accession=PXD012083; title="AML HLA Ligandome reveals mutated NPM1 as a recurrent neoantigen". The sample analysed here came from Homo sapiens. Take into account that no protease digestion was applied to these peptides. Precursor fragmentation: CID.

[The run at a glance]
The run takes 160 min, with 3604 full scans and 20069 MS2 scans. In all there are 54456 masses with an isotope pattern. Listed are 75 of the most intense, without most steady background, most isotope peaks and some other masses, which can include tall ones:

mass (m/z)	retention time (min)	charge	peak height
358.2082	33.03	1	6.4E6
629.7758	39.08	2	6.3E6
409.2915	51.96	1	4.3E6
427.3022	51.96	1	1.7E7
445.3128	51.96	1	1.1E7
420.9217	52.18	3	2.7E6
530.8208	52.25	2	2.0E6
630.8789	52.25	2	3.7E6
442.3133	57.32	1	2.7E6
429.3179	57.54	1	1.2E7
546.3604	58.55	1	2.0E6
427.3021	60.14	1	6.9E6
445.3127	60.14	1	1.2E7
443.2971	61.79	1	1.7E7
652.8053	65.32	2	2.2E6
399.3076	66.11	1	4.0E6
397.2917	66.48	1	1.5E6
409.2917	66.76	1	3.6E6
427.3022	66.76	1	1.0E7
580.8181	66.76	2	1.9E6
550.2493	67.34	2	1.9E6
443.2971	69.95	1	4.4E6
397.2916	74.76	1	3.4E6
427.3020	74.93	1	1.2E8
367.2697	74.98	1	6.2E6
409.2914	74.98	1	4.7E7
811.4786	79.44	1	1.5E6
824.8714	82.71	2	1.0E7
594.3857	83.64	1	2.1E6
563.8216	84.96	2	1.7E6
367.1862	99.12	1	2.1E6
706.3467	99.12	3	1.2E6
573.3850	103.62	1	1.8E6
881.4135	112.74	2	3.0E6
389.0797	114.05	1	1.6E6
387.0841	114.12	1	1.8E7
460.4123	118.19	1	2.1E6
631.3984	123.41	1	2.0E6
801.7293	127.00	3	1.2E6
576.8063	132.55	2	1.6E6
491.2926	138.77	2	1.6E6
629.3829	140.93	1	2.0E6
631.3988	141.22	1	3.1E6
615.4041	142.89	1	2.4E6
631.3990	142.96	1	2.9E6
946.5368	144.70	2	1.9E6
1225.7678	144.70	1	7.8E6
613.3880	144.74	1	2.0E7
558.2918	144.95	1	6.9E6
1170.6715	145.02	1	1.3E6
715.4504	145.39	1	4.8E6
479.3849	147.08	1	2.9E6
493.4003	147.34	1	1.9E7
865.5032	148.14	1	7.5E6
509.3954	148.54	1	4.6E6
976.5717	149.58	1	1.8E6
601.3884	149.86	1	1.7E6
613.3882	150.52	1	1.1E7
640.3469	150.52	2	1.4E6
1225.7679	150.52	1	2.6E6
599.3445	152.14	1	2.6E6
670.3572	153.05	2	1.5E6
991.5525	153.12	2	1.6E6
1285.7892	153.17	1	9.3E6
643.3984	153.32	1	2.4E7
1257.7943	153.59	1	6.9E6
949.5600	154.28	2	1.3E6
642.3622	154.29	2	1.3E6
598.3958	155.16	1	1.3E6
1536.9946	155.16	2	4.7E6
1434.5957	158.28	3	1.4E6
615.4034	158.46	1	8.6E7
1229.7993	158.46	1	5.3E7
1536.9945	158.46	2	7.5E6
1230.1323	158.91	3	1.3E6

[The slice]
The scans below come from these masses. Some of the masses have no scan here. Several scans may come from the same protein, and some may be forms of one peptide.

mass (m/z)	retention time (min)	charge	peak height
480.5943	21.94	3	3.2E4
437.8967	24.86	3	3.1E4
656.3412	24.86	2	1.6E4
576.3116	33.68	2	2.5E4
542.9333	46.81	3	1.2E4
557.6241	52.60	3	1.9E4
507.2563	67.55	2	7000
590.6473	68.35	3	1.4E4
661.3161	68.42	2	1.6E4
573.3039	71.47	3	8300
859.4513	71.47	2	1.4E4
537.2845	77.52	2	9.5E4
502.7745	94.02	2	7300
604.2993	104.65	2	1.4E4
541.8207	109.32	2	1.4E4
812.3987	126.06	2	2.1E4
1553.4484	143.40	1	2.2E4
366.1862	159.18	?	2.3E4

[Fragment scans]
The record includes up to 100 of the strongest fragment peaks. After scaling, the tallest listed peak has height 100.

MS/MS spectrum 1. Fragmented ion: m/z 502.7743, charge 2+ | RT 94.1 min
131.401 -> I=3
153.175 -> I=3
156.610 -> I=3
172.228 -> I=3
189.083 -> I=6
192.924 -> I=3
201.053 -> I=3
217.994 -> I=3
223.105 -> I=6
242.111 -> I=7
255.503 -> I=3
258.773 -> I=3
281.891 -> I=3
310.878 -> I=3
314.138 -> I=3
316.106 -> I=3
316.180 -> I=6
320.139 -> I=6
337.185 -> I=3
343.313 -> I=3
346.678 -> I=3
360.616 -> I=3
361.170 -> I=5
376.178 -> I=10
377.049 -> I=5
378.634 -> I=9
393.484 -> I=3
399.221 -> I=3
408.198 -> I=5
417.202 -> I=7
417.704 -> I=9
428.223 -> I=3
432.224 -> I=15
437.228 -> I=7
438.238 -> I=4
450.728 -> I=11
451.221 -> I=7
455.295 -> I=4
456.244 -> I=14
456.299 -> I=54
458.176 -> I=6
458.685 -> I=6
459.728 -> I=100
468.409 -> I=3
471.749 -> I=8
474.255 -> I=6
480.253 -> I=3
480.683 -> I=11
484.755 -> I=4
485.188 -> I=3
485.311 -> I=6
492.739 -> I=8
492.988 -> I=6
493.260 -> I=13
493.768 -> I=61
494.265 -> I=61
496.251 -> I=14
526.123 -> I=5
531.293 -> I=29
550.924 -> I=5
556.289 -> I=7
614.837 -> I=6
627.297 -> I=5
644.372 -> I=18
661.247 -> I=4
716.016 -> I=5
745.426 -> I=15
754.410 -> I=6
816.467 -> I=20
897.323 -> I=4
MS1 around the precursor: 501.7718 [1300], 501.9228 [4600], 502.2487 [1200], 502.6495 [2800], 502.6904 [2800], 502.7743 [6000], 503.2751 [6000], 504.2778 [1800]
Interpreted peaks: y3+ at 432.22, y4+ at 531.29, y5+ at 644.37, y6+ at 745.43, y7+ at 816.47, b4+ at 361.17, b5+ at 474.26, b8++ at 437.23, b3-H2O+ at 242.11, b5-H2O+ at 456.24, b8-H2O++ at 428.22, p-H2O++ at 493.77, p-NH3++ at 494.27
Peptide: TSATIVYHL 99%
Source protein: Regulator of nonsense transcripts 1 (UPF1, Q92900)

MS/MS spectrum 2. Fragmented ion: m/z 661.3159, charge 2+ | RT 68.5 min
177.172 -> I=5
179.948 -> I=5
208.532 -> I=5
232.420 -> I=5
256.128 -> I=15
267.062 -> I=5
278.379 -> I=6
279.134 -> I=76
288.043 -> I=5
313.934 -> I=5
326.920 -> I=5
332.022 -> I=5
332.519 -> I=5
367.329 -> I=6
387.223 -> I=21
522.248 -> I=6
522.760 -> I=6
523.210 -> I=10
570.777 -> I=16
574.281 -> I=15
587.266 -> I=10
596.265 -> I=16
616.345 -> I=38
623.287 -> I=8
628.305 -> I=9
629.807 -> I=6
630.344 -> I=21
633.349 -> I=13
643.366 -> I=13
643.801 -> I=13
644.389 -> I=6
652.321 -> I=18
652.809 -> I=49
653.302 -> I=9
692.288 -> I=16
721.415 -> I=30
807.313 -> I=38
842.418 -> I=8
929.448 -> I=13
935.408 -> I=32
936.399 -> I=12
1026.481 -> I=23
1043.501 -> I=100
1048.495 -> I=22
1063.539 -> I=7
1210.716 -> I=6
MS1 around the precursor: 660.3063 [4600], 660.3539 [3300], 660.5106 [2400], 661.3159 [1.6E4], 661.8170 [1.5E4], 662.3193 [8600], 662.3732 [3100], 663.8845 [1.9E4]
Interpreted peaks: y2+ at 279.13, y6+ at 692.29, y7+ at 807.31, y8+ at 935.41, y9+ at 1048.50, y10++ at 574.28, b4+ at 387.22, b6+ at 630.34, b8+ at 842.42, b9+ at 929.45, b10+ at 1043.50, b10++ at 522.25, b11++ at 570.78, b3-H2O+ at 256.13, b10-NH3+ at 1026.48, p-H2O++ at 652.32, p-NH3++ at 652.81
Peptide: SSVLKDPDSNPY 99%
Source protein: RNA-binding protein FXR1 (FXR1, P51114) (or a close relative)

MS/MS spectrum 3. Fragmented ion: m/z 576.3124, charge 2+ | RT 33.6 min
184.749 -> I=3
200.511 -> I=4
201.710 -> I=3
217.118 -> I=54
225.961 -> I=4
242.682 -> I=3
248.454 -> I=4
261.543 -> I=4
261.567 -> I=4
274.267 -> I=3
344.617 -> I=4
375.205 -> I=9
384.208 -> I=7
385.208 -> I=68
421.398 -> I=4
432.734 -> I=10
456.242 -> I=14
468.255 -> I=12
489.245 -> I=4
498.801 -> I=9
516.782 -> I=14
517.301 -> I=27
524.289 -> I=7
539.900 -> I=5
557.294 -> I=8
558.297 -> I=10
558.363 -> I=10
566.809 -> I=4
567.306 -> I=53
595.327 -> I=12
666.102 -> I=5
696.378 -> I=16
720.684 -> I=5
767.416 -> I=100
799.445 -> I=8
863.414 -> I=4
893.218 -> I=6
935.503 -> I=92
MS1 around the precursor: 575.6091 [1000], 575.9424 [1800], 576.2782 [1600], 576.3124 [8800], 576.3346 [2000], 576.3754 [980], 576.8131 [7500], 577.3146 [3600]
Interpreted peaks: y2+ at 217.12, y4+ at 385.21, y5+ at 456.24, y6+ at 557.29, b6+ at 524.29, b7+ at 595.33, b8+ at 696.38, b9+ at 767.42, b9++ at 384.21, b10++ at 432.73, b11+ at 935.50, b11++ at 468.26, b12++ at 516.78, b9-H2O++ at 375.21, p-H2O++ at 567.31
Peptide: RGAPAAATAPAPT 99%
Source protein: Histone H1.10 (H1-10, Q92522)

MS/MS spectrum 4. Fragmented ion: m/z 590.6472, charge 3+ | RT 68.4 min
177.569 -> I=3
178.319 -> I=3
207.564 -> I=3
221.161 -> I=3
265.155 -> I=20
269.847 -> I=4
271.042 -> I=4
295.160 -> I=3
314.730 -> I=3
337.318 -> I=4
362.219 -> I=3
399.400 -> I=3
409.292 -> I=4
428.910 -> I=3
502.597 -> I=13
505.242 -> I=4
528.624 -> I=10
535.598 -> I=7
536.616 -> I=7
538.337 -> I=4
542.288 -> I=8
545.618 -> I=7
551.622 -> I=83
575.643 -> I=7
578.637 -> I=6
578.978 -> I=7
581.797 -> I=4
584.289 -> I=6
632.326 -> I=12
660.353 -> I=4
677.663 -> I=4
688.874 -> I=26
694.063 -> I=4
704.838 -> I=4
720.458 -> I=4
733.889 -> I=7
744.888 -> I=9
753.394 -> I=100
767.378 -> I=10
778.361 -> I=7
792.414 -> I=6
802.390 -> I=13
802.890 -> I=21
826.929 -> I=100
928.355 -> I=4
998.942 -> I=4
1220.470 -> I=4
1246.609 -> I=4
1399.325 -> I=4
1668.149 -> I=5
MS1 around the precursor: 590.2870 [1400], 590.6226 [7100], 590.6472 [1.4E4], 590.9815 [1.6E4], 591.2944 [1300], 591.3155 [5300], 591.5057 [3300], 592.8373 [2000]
Interpreted peaks: y2+ at 265.16, y7+ at 792.41, y14+++ at 528.62, b12++ at 632.33, b13++ at 688.87, b14++ at 753.39, b15++ at 826.93, b14-NH3++ at 744.89
Peptide: ADAHKGRKNEGVIEFV 90%
Source protein: Serine/arginine-rich splicing factor 4 (SRSF4, Q08170)

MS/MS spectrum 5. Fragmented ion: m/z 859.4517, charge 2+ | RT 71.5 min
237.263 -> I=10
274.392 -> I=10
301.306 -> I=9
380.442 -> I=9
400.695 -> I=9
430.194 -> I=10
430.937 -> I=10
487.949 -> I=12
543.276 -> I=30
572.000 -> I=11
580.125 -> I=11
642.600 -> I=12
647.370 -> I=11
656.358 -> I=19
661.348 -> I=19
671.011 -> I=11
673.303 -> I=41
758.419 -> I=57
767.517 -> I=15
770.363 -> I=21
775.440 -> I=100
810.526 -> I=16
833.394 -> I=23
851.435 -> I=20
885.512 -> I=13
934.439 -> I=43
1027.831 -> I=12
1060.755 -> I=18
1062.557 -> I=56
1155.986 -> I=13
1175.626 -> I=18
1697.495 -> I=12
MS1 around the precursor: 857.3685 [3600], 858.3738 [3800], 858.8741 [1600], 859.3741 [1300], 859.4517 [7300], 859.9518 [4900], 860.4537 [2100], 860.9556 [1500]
Interpreted peaks: y7+ at 661.35, y9+ at 833.39, y10+ at 934.44, y11+ at 1062.56, y12+ at 1175.63, y15++ at 758.42, b4+ at 430.19, b5+ at 543.28, b6+ at 656.36, b8+ at 885.51
Peptide: SDVQLIKTGDKVGASEA 90%
Source protein: Putative ribosomal protein uL10-like (RPLP0P6, Q8NHW5) (or a close relative)

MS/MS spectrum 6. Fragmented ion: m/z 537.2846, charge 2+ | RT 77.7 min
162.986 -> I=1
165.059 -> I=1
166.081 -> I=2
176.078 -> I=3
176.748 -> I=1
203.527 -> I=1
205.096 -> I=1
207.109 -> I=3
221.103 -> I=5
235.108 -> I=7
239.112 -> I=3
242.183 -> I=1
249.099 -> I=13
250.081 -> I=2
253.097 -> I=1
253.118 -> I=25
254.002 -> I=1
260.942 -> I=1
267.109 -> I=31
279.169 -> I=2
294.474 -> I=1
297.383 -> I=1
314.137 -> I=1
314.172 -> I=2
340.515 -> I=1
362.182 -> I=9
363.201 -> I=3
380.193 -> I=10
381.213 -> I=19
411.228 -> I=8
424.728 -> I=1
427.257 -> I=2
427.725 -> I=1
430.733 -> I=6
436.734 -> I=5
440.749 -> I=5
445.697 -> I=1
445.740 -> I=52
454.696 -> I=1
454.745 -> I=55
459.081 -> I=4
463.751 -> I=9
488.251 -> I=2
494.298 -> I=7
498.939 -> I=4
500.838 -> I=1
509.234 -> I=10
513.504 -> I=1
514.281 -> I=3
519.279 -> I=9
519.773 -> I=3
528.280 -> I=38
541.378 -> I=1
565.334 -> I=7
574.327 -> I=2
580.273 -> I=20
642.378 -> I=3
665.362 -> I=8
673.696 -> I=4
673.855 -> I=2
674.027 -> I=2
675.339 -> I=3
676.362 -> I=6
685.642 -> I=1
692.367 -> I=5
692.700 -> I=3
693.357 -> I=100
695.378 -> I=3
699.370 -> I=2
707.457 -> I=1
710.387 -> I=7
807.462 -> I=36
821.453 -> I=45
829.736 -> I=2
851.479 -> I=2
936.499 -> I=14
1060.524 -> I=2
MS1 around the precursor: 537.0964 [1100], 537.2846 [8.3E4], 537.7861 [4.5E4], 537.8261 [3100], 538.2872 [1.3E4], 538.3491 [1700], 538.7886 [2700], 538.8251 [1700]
Interpreted peaks: y2+ at 253.12, y3+ at 381.21, y4+ at 494.30, y5+ at 565.33, y7+ at 807.46, y8+ at 936.50, b2+ at 267.11, b3+ at 380.19, b4+ at 509.23, b5+ at 580.27, b6+ at 693.36, b7+ at 821.45, b7++ at 411.23, b8++ at 454.75, y2-H2O+ at 235.11, y3-H2O+ at 363.20, y6-H2O+ at 676.36, b2-H2O+ at 249.10, b3-H2O+ at 362.18, b6-H2O+ at 675.34, b8-H2O++ at 445.74, a2+ at 239.11, a6+ at 665.36, p-H2O++ at 528.28, IEA internal at 314.17, IEAL internal at 427.26
Peptide: HEIEALKSF 99%
Source protein: Nardilysin (NRDC, O43847)

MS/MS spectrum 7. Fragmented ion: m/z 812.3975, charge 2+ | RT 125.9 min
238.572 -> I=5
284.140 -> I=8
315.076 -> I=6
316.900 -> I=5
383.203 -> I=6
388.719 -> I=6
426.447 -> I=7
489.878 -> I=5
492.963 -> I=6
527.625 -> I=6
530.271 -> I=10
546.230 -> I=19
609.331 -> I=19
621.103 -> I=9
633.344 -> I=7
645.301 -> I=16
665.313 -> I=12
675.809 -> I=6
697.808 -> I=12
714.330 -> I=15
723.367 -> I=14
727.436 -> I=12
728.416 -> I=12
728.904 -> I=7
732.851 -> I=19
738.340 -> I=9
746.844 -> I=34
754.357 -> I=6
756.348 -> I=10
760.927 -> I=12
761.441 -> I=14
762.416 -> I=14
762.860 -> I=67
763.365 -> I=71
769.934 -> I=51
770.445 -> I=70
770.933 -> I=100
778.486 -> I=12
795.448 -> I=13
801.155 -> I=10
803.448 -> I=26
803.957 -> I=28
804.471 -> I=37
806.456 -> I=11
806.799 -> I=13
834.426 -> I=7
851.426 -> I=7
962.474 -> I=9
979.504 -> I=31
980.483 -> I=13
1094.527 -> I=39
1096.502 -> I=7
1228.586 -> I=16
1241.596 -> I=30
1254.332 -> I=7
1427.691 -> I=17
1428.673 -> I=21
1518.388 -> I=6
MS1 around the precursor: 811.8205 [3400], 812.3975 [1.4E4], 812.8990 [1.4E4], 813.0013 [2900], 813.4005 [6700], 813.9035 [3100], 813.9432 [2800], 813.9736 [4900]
Interpreted peaks: y5+ at 609.33, y6+ at 723.37, y7+ at 851.43, y8+ at 979.50, y9+ at 1094.53, y10+ at 1241.60, y11+ at 1427.69, y11++ at 714.33, y12++ at 762.86, b3+ at 383.20, b4+ at 530.27, b5+ at 645.30, b10+ at 1228.59, b11++ at 665.31, b12++ at 746.84, y7-NH3+ at 834.43, y8-NH3+ at 962.47, y12-NH3++ at 754.36, b6-NH3+ at 756.35, b12-NH3++ at 738.34, PWFD internal at 546.23, y12++ 13C at 763.37
Peptide: VPWFDQQNGRTYL 99%
Source protein: Histone H1.10 (H1-10, Q92522)

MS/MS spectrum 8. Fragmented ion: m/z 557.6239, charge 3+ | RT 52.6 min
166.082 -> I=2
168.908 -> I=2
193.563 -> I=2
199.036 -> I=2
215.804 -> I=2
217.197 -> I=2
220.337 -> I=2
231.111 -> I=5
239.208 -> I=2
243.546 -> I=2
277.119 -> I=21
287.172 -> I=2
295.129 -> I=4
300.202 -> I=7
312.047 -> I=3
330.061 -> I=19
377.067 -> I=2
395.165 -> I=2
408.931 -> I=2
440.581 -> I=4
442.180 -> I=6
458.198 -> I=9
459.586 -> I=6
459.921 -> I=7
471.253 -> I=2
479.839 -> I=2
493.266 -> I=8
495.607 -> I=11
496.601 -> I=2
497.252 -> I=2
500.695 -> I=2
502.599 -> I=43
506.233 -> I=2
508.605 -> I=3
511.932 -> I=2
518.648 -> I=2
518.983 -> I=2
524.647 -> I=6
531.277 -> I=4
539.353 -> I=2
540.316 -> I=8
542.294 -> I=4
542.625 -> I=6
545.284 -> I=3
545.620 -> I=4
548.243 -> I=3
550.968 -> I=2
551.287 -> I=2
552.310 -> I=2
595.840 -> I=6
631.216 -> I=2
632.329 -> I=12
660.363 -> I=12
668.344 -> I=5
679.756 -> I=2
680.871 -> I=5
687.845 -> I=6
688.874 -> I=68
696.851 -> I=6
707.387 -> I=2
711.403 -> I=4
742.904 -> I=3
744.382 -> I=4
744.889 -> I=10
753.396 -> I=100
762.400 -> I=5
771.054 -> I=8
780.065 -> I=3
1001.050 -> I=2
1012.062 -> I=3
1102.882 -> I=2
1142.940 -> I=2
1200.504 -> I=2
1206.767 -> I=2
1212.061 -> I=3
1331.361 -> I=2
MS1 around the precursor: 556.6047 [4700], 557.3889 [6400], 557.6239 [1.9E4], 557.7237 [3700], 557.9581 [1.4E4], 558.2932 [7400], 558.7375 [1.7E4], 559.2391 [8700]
Relative to scan 4, this peptide measures about 99.07 Da lighter. The peaks in common include scan 4's b12++, b13++ and b14++. Moved by the same mass, divided by the ion's charge: scan 4's y14+++ to 495.61 (y13+++ here).
Interpreted peaks: y2+ at 295.13, y12++ at 707.39, y13++ at 742.90, y13+++ at 495.61, b4+ at 395.17, b12++ at 632.33, b13++ at 688.87, b14++ at 753.40, y2-H2O+ at 277.12, b5-NH3+ at 506.23, b10-H2O++ at 545.28, b14-NH3++ at 744.89
Peptide: ADAHKGRKNEGVIEF 90%
Source protein: Serine/arginine-rich splicing factor 4 (SRSF4, Q08170)

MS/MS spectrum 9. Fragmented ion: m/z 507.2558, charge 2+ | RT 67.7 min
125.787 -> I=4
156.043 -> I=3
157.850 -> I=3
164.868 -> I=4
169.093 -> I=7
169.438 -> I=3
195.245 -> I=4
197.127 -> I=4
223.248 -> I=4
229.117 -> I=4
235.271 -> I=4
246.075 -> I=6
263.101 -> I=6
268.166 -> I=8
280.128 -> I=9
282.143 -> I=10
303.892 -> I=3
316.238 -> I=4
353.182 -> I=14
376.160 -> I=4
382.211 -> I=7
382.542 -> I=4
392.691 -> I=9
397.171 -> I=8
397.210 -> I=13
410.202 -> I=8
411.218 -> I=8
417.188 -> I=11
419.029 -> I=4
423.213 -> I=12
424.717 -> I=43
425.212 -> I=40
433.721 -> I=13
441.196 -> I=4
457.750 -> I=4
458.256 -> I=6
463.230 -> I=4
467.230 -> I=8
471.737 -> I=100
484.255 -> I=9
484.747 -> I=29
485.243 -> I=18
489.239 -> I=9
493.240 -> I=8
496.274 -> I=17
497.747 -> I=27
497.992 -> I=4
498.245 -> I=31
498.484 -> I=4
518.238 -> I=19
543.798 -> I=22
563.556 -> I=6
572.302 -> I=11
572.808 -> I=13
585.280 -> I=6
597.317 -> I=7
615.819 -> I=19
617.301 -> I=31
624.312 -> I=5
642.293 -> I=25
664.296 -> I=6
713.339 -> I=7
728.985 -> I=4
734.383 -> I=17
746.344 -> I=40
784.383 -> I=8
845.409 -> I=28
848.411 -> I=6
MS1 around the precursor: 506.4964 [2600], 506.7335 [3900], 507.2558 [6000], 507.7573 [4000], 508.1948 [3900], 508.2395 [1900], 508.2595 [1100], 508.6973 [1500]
Interpreted peaks: y2+ at 280.13, y3+ at 417.19, y4+ at 518.24, y5+ at 617.30, y6+ at 746.34, y7+ at 845.41, y7++ at 423.21, y8++ at 471.74, b3+ at 268.17, b4+ at 397.21, b5+ at 496.27, b6+ at 597.32, b7+ at 734.38, b8+ at 848.41, b8++ at 424.72, y2-NH3+ at 263.10, y8-NH3++ at 463.23, p-H2O++ at 498.25, PV internal at 197.13, VE internal at 229.12
Peptide: APVEVTHNF 99%
Source protein: Regulator of nonsense transcripts 1 (UPF1, Q92900)

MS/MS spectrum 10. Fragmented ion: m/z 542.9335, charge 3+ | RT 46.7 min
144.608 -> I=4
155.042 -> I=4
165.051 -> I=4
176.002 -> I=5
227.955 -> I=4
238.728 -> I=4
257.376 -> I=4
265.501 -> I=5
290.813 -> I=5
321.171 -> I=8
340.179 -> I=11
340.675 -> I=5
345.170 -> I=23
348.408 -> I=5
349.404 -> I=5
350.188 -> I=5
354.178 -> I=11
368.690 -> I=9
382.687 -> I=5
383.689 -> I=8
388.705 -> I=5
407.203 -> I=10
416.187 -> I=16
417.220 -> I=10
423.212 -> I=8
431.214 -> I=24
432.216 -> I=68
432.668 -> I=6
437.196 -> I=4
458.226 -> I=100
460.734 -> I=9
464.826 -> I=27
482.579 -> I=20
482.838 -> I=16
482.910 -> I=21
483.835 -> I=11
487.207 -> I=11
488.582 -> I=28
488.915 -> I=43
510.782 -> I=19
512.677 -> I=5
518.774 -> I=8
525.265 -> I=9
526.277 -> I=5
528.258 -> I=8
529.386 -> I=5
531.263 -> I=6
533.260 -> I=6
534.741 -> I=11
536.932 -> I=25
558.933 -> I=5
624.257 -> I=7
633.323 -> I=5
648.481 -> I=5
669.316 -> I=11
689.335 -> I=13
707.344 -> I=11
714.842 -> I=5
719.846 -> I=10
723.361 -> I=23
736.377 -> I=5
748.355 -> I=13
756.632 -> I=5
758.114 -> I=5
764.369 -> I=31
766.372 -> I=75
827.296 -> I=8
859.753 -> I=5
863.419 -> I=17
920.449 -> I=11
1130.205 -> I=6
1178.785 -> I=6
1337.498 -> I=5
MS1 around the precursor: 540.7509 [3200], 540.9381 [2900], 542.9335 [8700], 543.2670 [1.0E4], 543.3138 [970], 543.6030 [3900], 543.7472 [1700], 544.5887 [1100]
Interpreted peaks: y5+ at 669.32, y6+ at 766.37, y6++ at 383.69, y7+ at 863.42, y7++ at 432.22, y8+ at 920.45, y8++ at 460.73, b4+ at 416.19, b6+ at 707.34, b6++ at 354.18, b7+ at 764.37, b7++ at 382.69, b8++ at 431.21, b13++ at 723.36, y6-H2O+ at 748.36, y7-H2O++ at 423.21, y9-H2O++ at 533.26, b5-H2O+ at 526.28, b6-H2O+ at 689.34, b6-H2O++ at 345.17, b13-NH3++ at 714.84, a7+ at 736.38, p-H2O+++ at 536.93
Peptide: SGRDKYGPPTRTEY 90%
Source protein: Serine/arginine-rich splicing factor 4 (SRSF4, Q08170)

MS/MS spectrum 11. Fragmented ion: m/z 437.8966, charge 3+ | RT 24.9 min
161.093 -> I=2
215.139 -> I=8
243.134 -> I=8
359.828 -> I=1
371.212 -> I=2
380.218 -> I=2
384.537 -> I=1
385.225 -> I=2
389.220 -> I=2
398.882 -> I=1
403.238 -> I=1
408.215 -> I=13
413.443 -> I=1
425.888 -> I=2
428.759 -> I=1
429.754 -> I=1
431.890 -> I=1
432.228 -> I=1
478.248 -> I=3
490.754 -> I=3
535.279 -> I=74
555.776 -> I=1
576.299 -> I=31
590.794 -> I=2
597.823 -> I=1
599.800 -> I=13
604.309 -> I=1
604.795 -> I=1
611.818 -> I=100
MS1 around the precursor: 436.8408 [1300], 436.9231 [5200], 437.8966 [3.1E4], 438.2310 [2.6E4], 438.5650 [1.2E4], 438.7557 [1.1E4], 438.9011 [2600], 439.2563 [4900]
Interpreted peaks: y2+ at 161.09, y8++ at 385.23, y12++ at 535.28, y13++ at 599.80, b2+ at 243.13, b12++ at 576.30, b13++ at 611.82, y13-H2O++ at 590.79, a2+ at 215.14, p-H2O+++ at 431.89, p-H2O+++ 13C at 432.23
Peptide: LEGGGERRGAPAAA 90%
Source protein: Histone H1.10 (H1-10, Q92522)

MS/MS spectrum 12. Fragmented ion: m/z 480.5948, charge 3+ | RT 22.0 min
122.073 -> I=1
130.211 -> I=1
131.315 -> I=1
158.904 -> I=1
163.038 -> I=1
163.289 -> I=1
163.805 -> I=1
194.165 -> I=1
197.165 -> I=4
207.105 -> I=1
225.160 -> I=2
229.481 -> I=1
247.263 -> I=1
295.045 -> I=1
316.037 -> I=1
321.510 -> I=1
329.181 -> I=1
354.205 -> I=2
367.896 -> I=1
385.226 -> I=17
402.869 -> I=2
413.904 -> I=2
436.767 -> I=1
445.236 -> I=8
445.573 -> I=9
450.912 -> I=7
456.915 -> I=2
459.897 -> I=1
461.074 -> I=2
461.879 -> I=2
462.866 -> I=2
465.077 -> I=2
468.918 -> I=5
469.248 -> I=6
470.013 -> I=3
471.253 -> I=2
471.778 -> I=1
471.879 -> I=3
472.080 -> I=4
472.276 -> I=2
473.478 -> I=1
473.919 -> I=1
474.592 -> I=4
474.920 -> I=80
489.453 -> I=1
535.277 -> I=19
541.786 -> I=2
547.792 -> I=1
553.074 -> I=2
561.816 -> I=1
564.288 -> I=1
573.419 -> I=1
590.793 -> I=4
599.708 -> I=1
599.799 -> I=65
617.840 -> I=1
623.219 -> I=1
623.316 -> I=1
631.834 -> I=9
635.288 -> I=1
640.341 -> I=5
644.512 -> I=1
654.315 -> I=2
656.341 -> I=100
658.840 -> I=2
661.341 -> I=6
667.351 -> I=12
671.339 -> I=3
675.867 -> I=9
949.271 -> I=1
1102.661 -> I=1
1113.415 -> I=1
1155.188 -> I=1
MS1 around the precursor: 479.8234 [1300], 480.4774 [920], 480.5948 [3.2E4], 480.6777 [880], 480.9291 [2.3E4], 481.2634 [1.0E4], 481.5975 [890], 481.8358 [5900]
Relative to scan 11, this peptide measures about 128.09 Da heavier. Recurring here: that scan's y8++, y12++ and y13++. Moved by the same mass, divided by the ion's charge: scan 11's b12++ to 640.34 (b13++ here), b13++ to 675.87 (b14++ here).
Interpreted peaks: y4+ at 329.18, y8++ at 385.23, y12++ at 535.28, y13++ at 599.80, y14++ at 656.34, b7+ at 671.34, b13++ at 640.34, b14++ at 675.87, y10-H2O++ at 469.25, y13-H2O++ at 590.79, b2-NH3+ at 225.16, b3-NH3+ at 354.21, b7-NH3+ at 654.32, b11-NH3++ at 547.79, b13-NH3++ at 631.83, b14-NH3++ at 667.35, p-H2O+++ at 474.59, p-NH3+++ at 474.92
Peptide: KLEGGGERRGAPAAA 99%
Source protein: Histone H1.10 (H1-10, Q92522)

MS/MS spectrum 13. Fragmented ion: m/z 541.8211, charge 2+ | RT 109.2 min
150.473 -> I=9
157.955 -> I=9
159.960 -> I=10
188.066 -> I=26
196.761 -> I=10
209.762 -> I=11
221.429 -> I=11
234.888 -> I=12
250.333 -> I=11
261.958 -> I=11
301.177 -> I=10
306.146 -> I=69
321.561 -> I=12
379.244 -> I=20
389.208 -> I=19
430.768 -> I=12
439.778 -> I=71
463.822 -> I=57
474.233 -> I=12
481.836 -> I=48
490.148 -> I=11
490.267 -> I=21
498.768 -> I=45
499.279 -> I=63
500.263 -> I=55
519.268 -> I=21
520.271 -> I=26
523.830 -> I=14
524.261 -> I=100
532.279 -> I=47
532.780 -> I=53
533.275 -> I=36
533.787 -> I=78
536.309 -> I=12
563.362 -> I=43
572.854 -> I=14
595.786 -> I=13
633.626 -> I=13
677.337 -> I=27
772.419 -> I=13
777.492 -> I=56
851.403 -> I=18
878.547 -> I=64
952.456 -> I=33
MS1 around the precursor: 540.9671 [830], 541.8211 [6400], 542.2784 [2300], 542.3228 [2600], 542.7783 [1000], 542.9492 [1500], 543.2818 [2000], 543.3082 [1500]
Interpreted peaks: y2+ at 306.15, y4+ at 520.27, b3+ at 379.24, b5+ at 563.36, b7+ at 777.49, b8+ at 878.55, b8++ at 439.78, b8-H2O++ at 430.77
Peptide: KIHALTITW 90%
Source protein: Nardilysin (NRDC, O43847)

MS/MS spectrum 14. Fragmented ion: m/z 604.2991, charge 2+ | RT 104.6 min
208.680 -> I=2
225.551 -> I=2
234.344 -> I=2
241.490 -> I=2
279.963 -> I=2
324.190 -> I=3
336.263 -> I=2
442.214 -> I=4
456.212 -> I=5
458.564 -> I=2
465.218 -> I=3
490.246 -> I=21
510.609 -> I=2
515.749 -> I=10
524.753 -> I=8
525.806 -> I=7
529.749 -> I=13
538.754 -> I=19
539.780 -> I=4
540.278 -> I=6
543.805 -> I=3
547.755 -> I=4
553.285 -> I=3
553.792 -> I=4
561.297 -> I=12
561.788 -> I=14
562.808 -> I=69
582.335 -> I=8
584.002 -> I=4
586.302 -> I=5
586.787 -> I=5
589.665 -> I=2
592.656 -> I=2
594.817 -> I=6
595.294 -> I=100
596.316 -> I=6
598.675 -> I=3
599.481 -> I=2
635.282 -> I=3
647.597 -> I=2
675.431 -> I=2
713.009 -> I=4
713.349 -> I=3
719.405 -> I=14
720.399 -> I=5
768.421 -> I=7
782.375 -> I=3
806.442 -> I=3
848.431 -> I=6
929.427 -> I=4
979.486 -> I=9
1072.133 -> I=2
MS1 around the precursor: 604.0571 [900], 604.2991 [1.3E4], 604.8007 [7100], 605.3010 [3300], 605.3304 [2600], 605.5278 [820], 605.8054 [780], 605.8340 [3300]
Interpreted peaks: y4+ at 582.34, y5+ at 719.41, y6+ at 848.43, y7+ at 979.49, y7++ at 490.25, y8++ at 539.78, b6+ at 782.38, b7+ at 929.43, b7++ at 465.22, b8++ at 538.75, b7-H2O++ at 456.21, b8-H2O++ at 529.75, p-H2O++ at 595.29
Peptide: EVMEHRFFL 99%
Source protein: RAC-beta serine/threonine-protein kinase (AKT2, P31751)

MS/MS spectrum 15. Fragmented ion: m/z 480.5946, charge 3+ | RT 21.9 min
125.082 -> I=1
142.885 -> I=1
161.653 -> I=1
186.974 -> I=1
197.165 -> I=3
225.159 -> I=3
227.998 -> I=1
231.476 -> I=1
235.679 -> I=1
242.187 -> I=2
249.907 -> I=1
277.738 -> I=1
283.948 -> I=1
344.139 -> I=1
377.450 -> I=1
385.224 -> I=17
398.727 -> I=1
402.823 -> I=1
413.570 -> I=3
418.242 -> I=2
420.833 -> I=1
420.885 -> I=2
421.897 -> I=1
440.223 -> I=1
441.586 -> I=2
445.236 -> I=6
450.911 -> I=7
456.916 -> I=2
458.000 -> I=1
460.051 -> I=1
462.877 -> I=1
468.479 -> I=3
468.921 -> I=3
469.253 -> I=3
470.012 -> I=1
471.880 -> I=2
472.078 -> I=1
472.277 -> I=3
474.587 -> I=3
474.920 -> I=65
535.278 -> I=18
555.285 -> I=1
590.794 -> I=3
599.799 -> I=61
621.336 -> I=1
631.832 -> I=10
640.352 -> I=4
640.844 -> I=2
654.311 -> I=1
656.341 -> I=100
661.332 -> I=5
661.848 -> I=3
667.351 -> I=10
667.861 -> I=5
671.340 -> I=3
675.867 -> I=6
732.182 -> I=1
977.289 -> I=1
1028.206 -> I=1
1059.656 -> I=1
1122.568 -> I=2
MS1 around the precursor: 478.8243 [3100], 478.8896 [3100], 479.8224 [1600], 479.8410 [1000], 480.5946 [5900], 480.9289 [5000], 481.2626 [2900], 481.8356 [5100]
The same precursor as scan 12 and at about the same time. Shared peaks include scan 12's b7+, b13++, b14++, y8++, y12++, y13++ and y14++.
Interpreted peaks: y8++ at 385.22, y12++ at 535.28, y13++ at 599.80, y14++ at 656.34, b2+ at 242.19, b7+ at 671.34, b13++ at 640.35, b14++ at 675.87, y10-H2O++ at 469.25, y13-H2O++ at 590.79, b2-NH3+ at 225.16, b7-NH3+ at 654.31, b13-NH3++ at 631.83, b14-NH3++ at 667.35, p-H2O+++ at 474.59, p-NH3+++ at 474.92
Peptide: KLEGGGERRGAPAAA 90%
Source protein: Histone H1.10 (H1-10, Q92522)

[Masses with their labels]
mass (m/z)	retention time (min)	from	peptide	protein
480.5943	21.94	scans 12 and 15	KLEGGGERRGAPAAA	H1-10
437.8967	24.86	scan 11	LEGGGERRGAPAAA	H1-10
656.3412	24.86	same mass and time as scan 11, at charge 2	LEGGGERRGAPAAA	H1-10
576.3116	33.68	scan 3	RGAPAAATAPAPT	H1-10
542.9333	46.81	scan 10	SGRDKYGPPTRTEY	SRSF4
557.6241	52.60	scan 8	ADAHKGRKNEGVIEF	SRSF4
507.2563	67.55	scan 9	APVEVTHNF	UPF1
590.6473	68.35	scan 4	ADAHKGRKNEGVIEFV	SRSF4
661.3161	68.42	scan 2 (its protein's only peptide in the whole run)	SSVLKDPDSNPY	FXR1 (or a close relative) (rests on one peptide)
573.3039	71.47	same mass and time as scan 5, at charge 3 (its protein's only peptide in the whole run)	SDVQLIKTGDKVGASEA	RPLP0P6 (or a close relative) (rests on one peptide)
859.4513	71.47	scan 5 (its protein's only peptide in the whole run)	SDVQLIKTGDKVGASEA	RPLP0P6 (or a close relative) (rests on one peptide)
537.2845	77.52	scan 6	HEIEALKSF	NRDC
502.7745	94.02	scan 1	TSATIVYHL	UPF1
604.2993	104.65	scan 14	EVMEHRFFL	AKT2
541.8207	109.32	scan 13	KIHALTITW	NRDC
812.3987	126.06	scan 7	VPWFDQQNGRTYL	H1-10
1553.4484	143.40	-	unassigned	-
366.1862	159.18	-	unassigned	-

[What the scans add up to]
- Scans 1 and 9: 2 peptides of Regulator of nonsense transcripts 1 (UPF1, Q92900). These scans cover residues 412-420 and 512-520 of its 1129 residues.
- Scans 3, 7, 11, 12 and 15: 4 peptides of Histone H1.10 (H1-10, Q92522). These scans cover residues 77-89 and 120-140 of its 213 residues.
- Scans 4, 8 and 10: 3 peptides of Serine/arginine-rich splicing factor 4 (SRSF4, Q08170). These scans cover residues 91-104 and 133-148 of its 494 residues.
- Scans 6 and 13: 2 peptides of Nardilysin (NRDC, O43847). These scans cover residues 436-444 and 1055-1063 of its 1151 residues.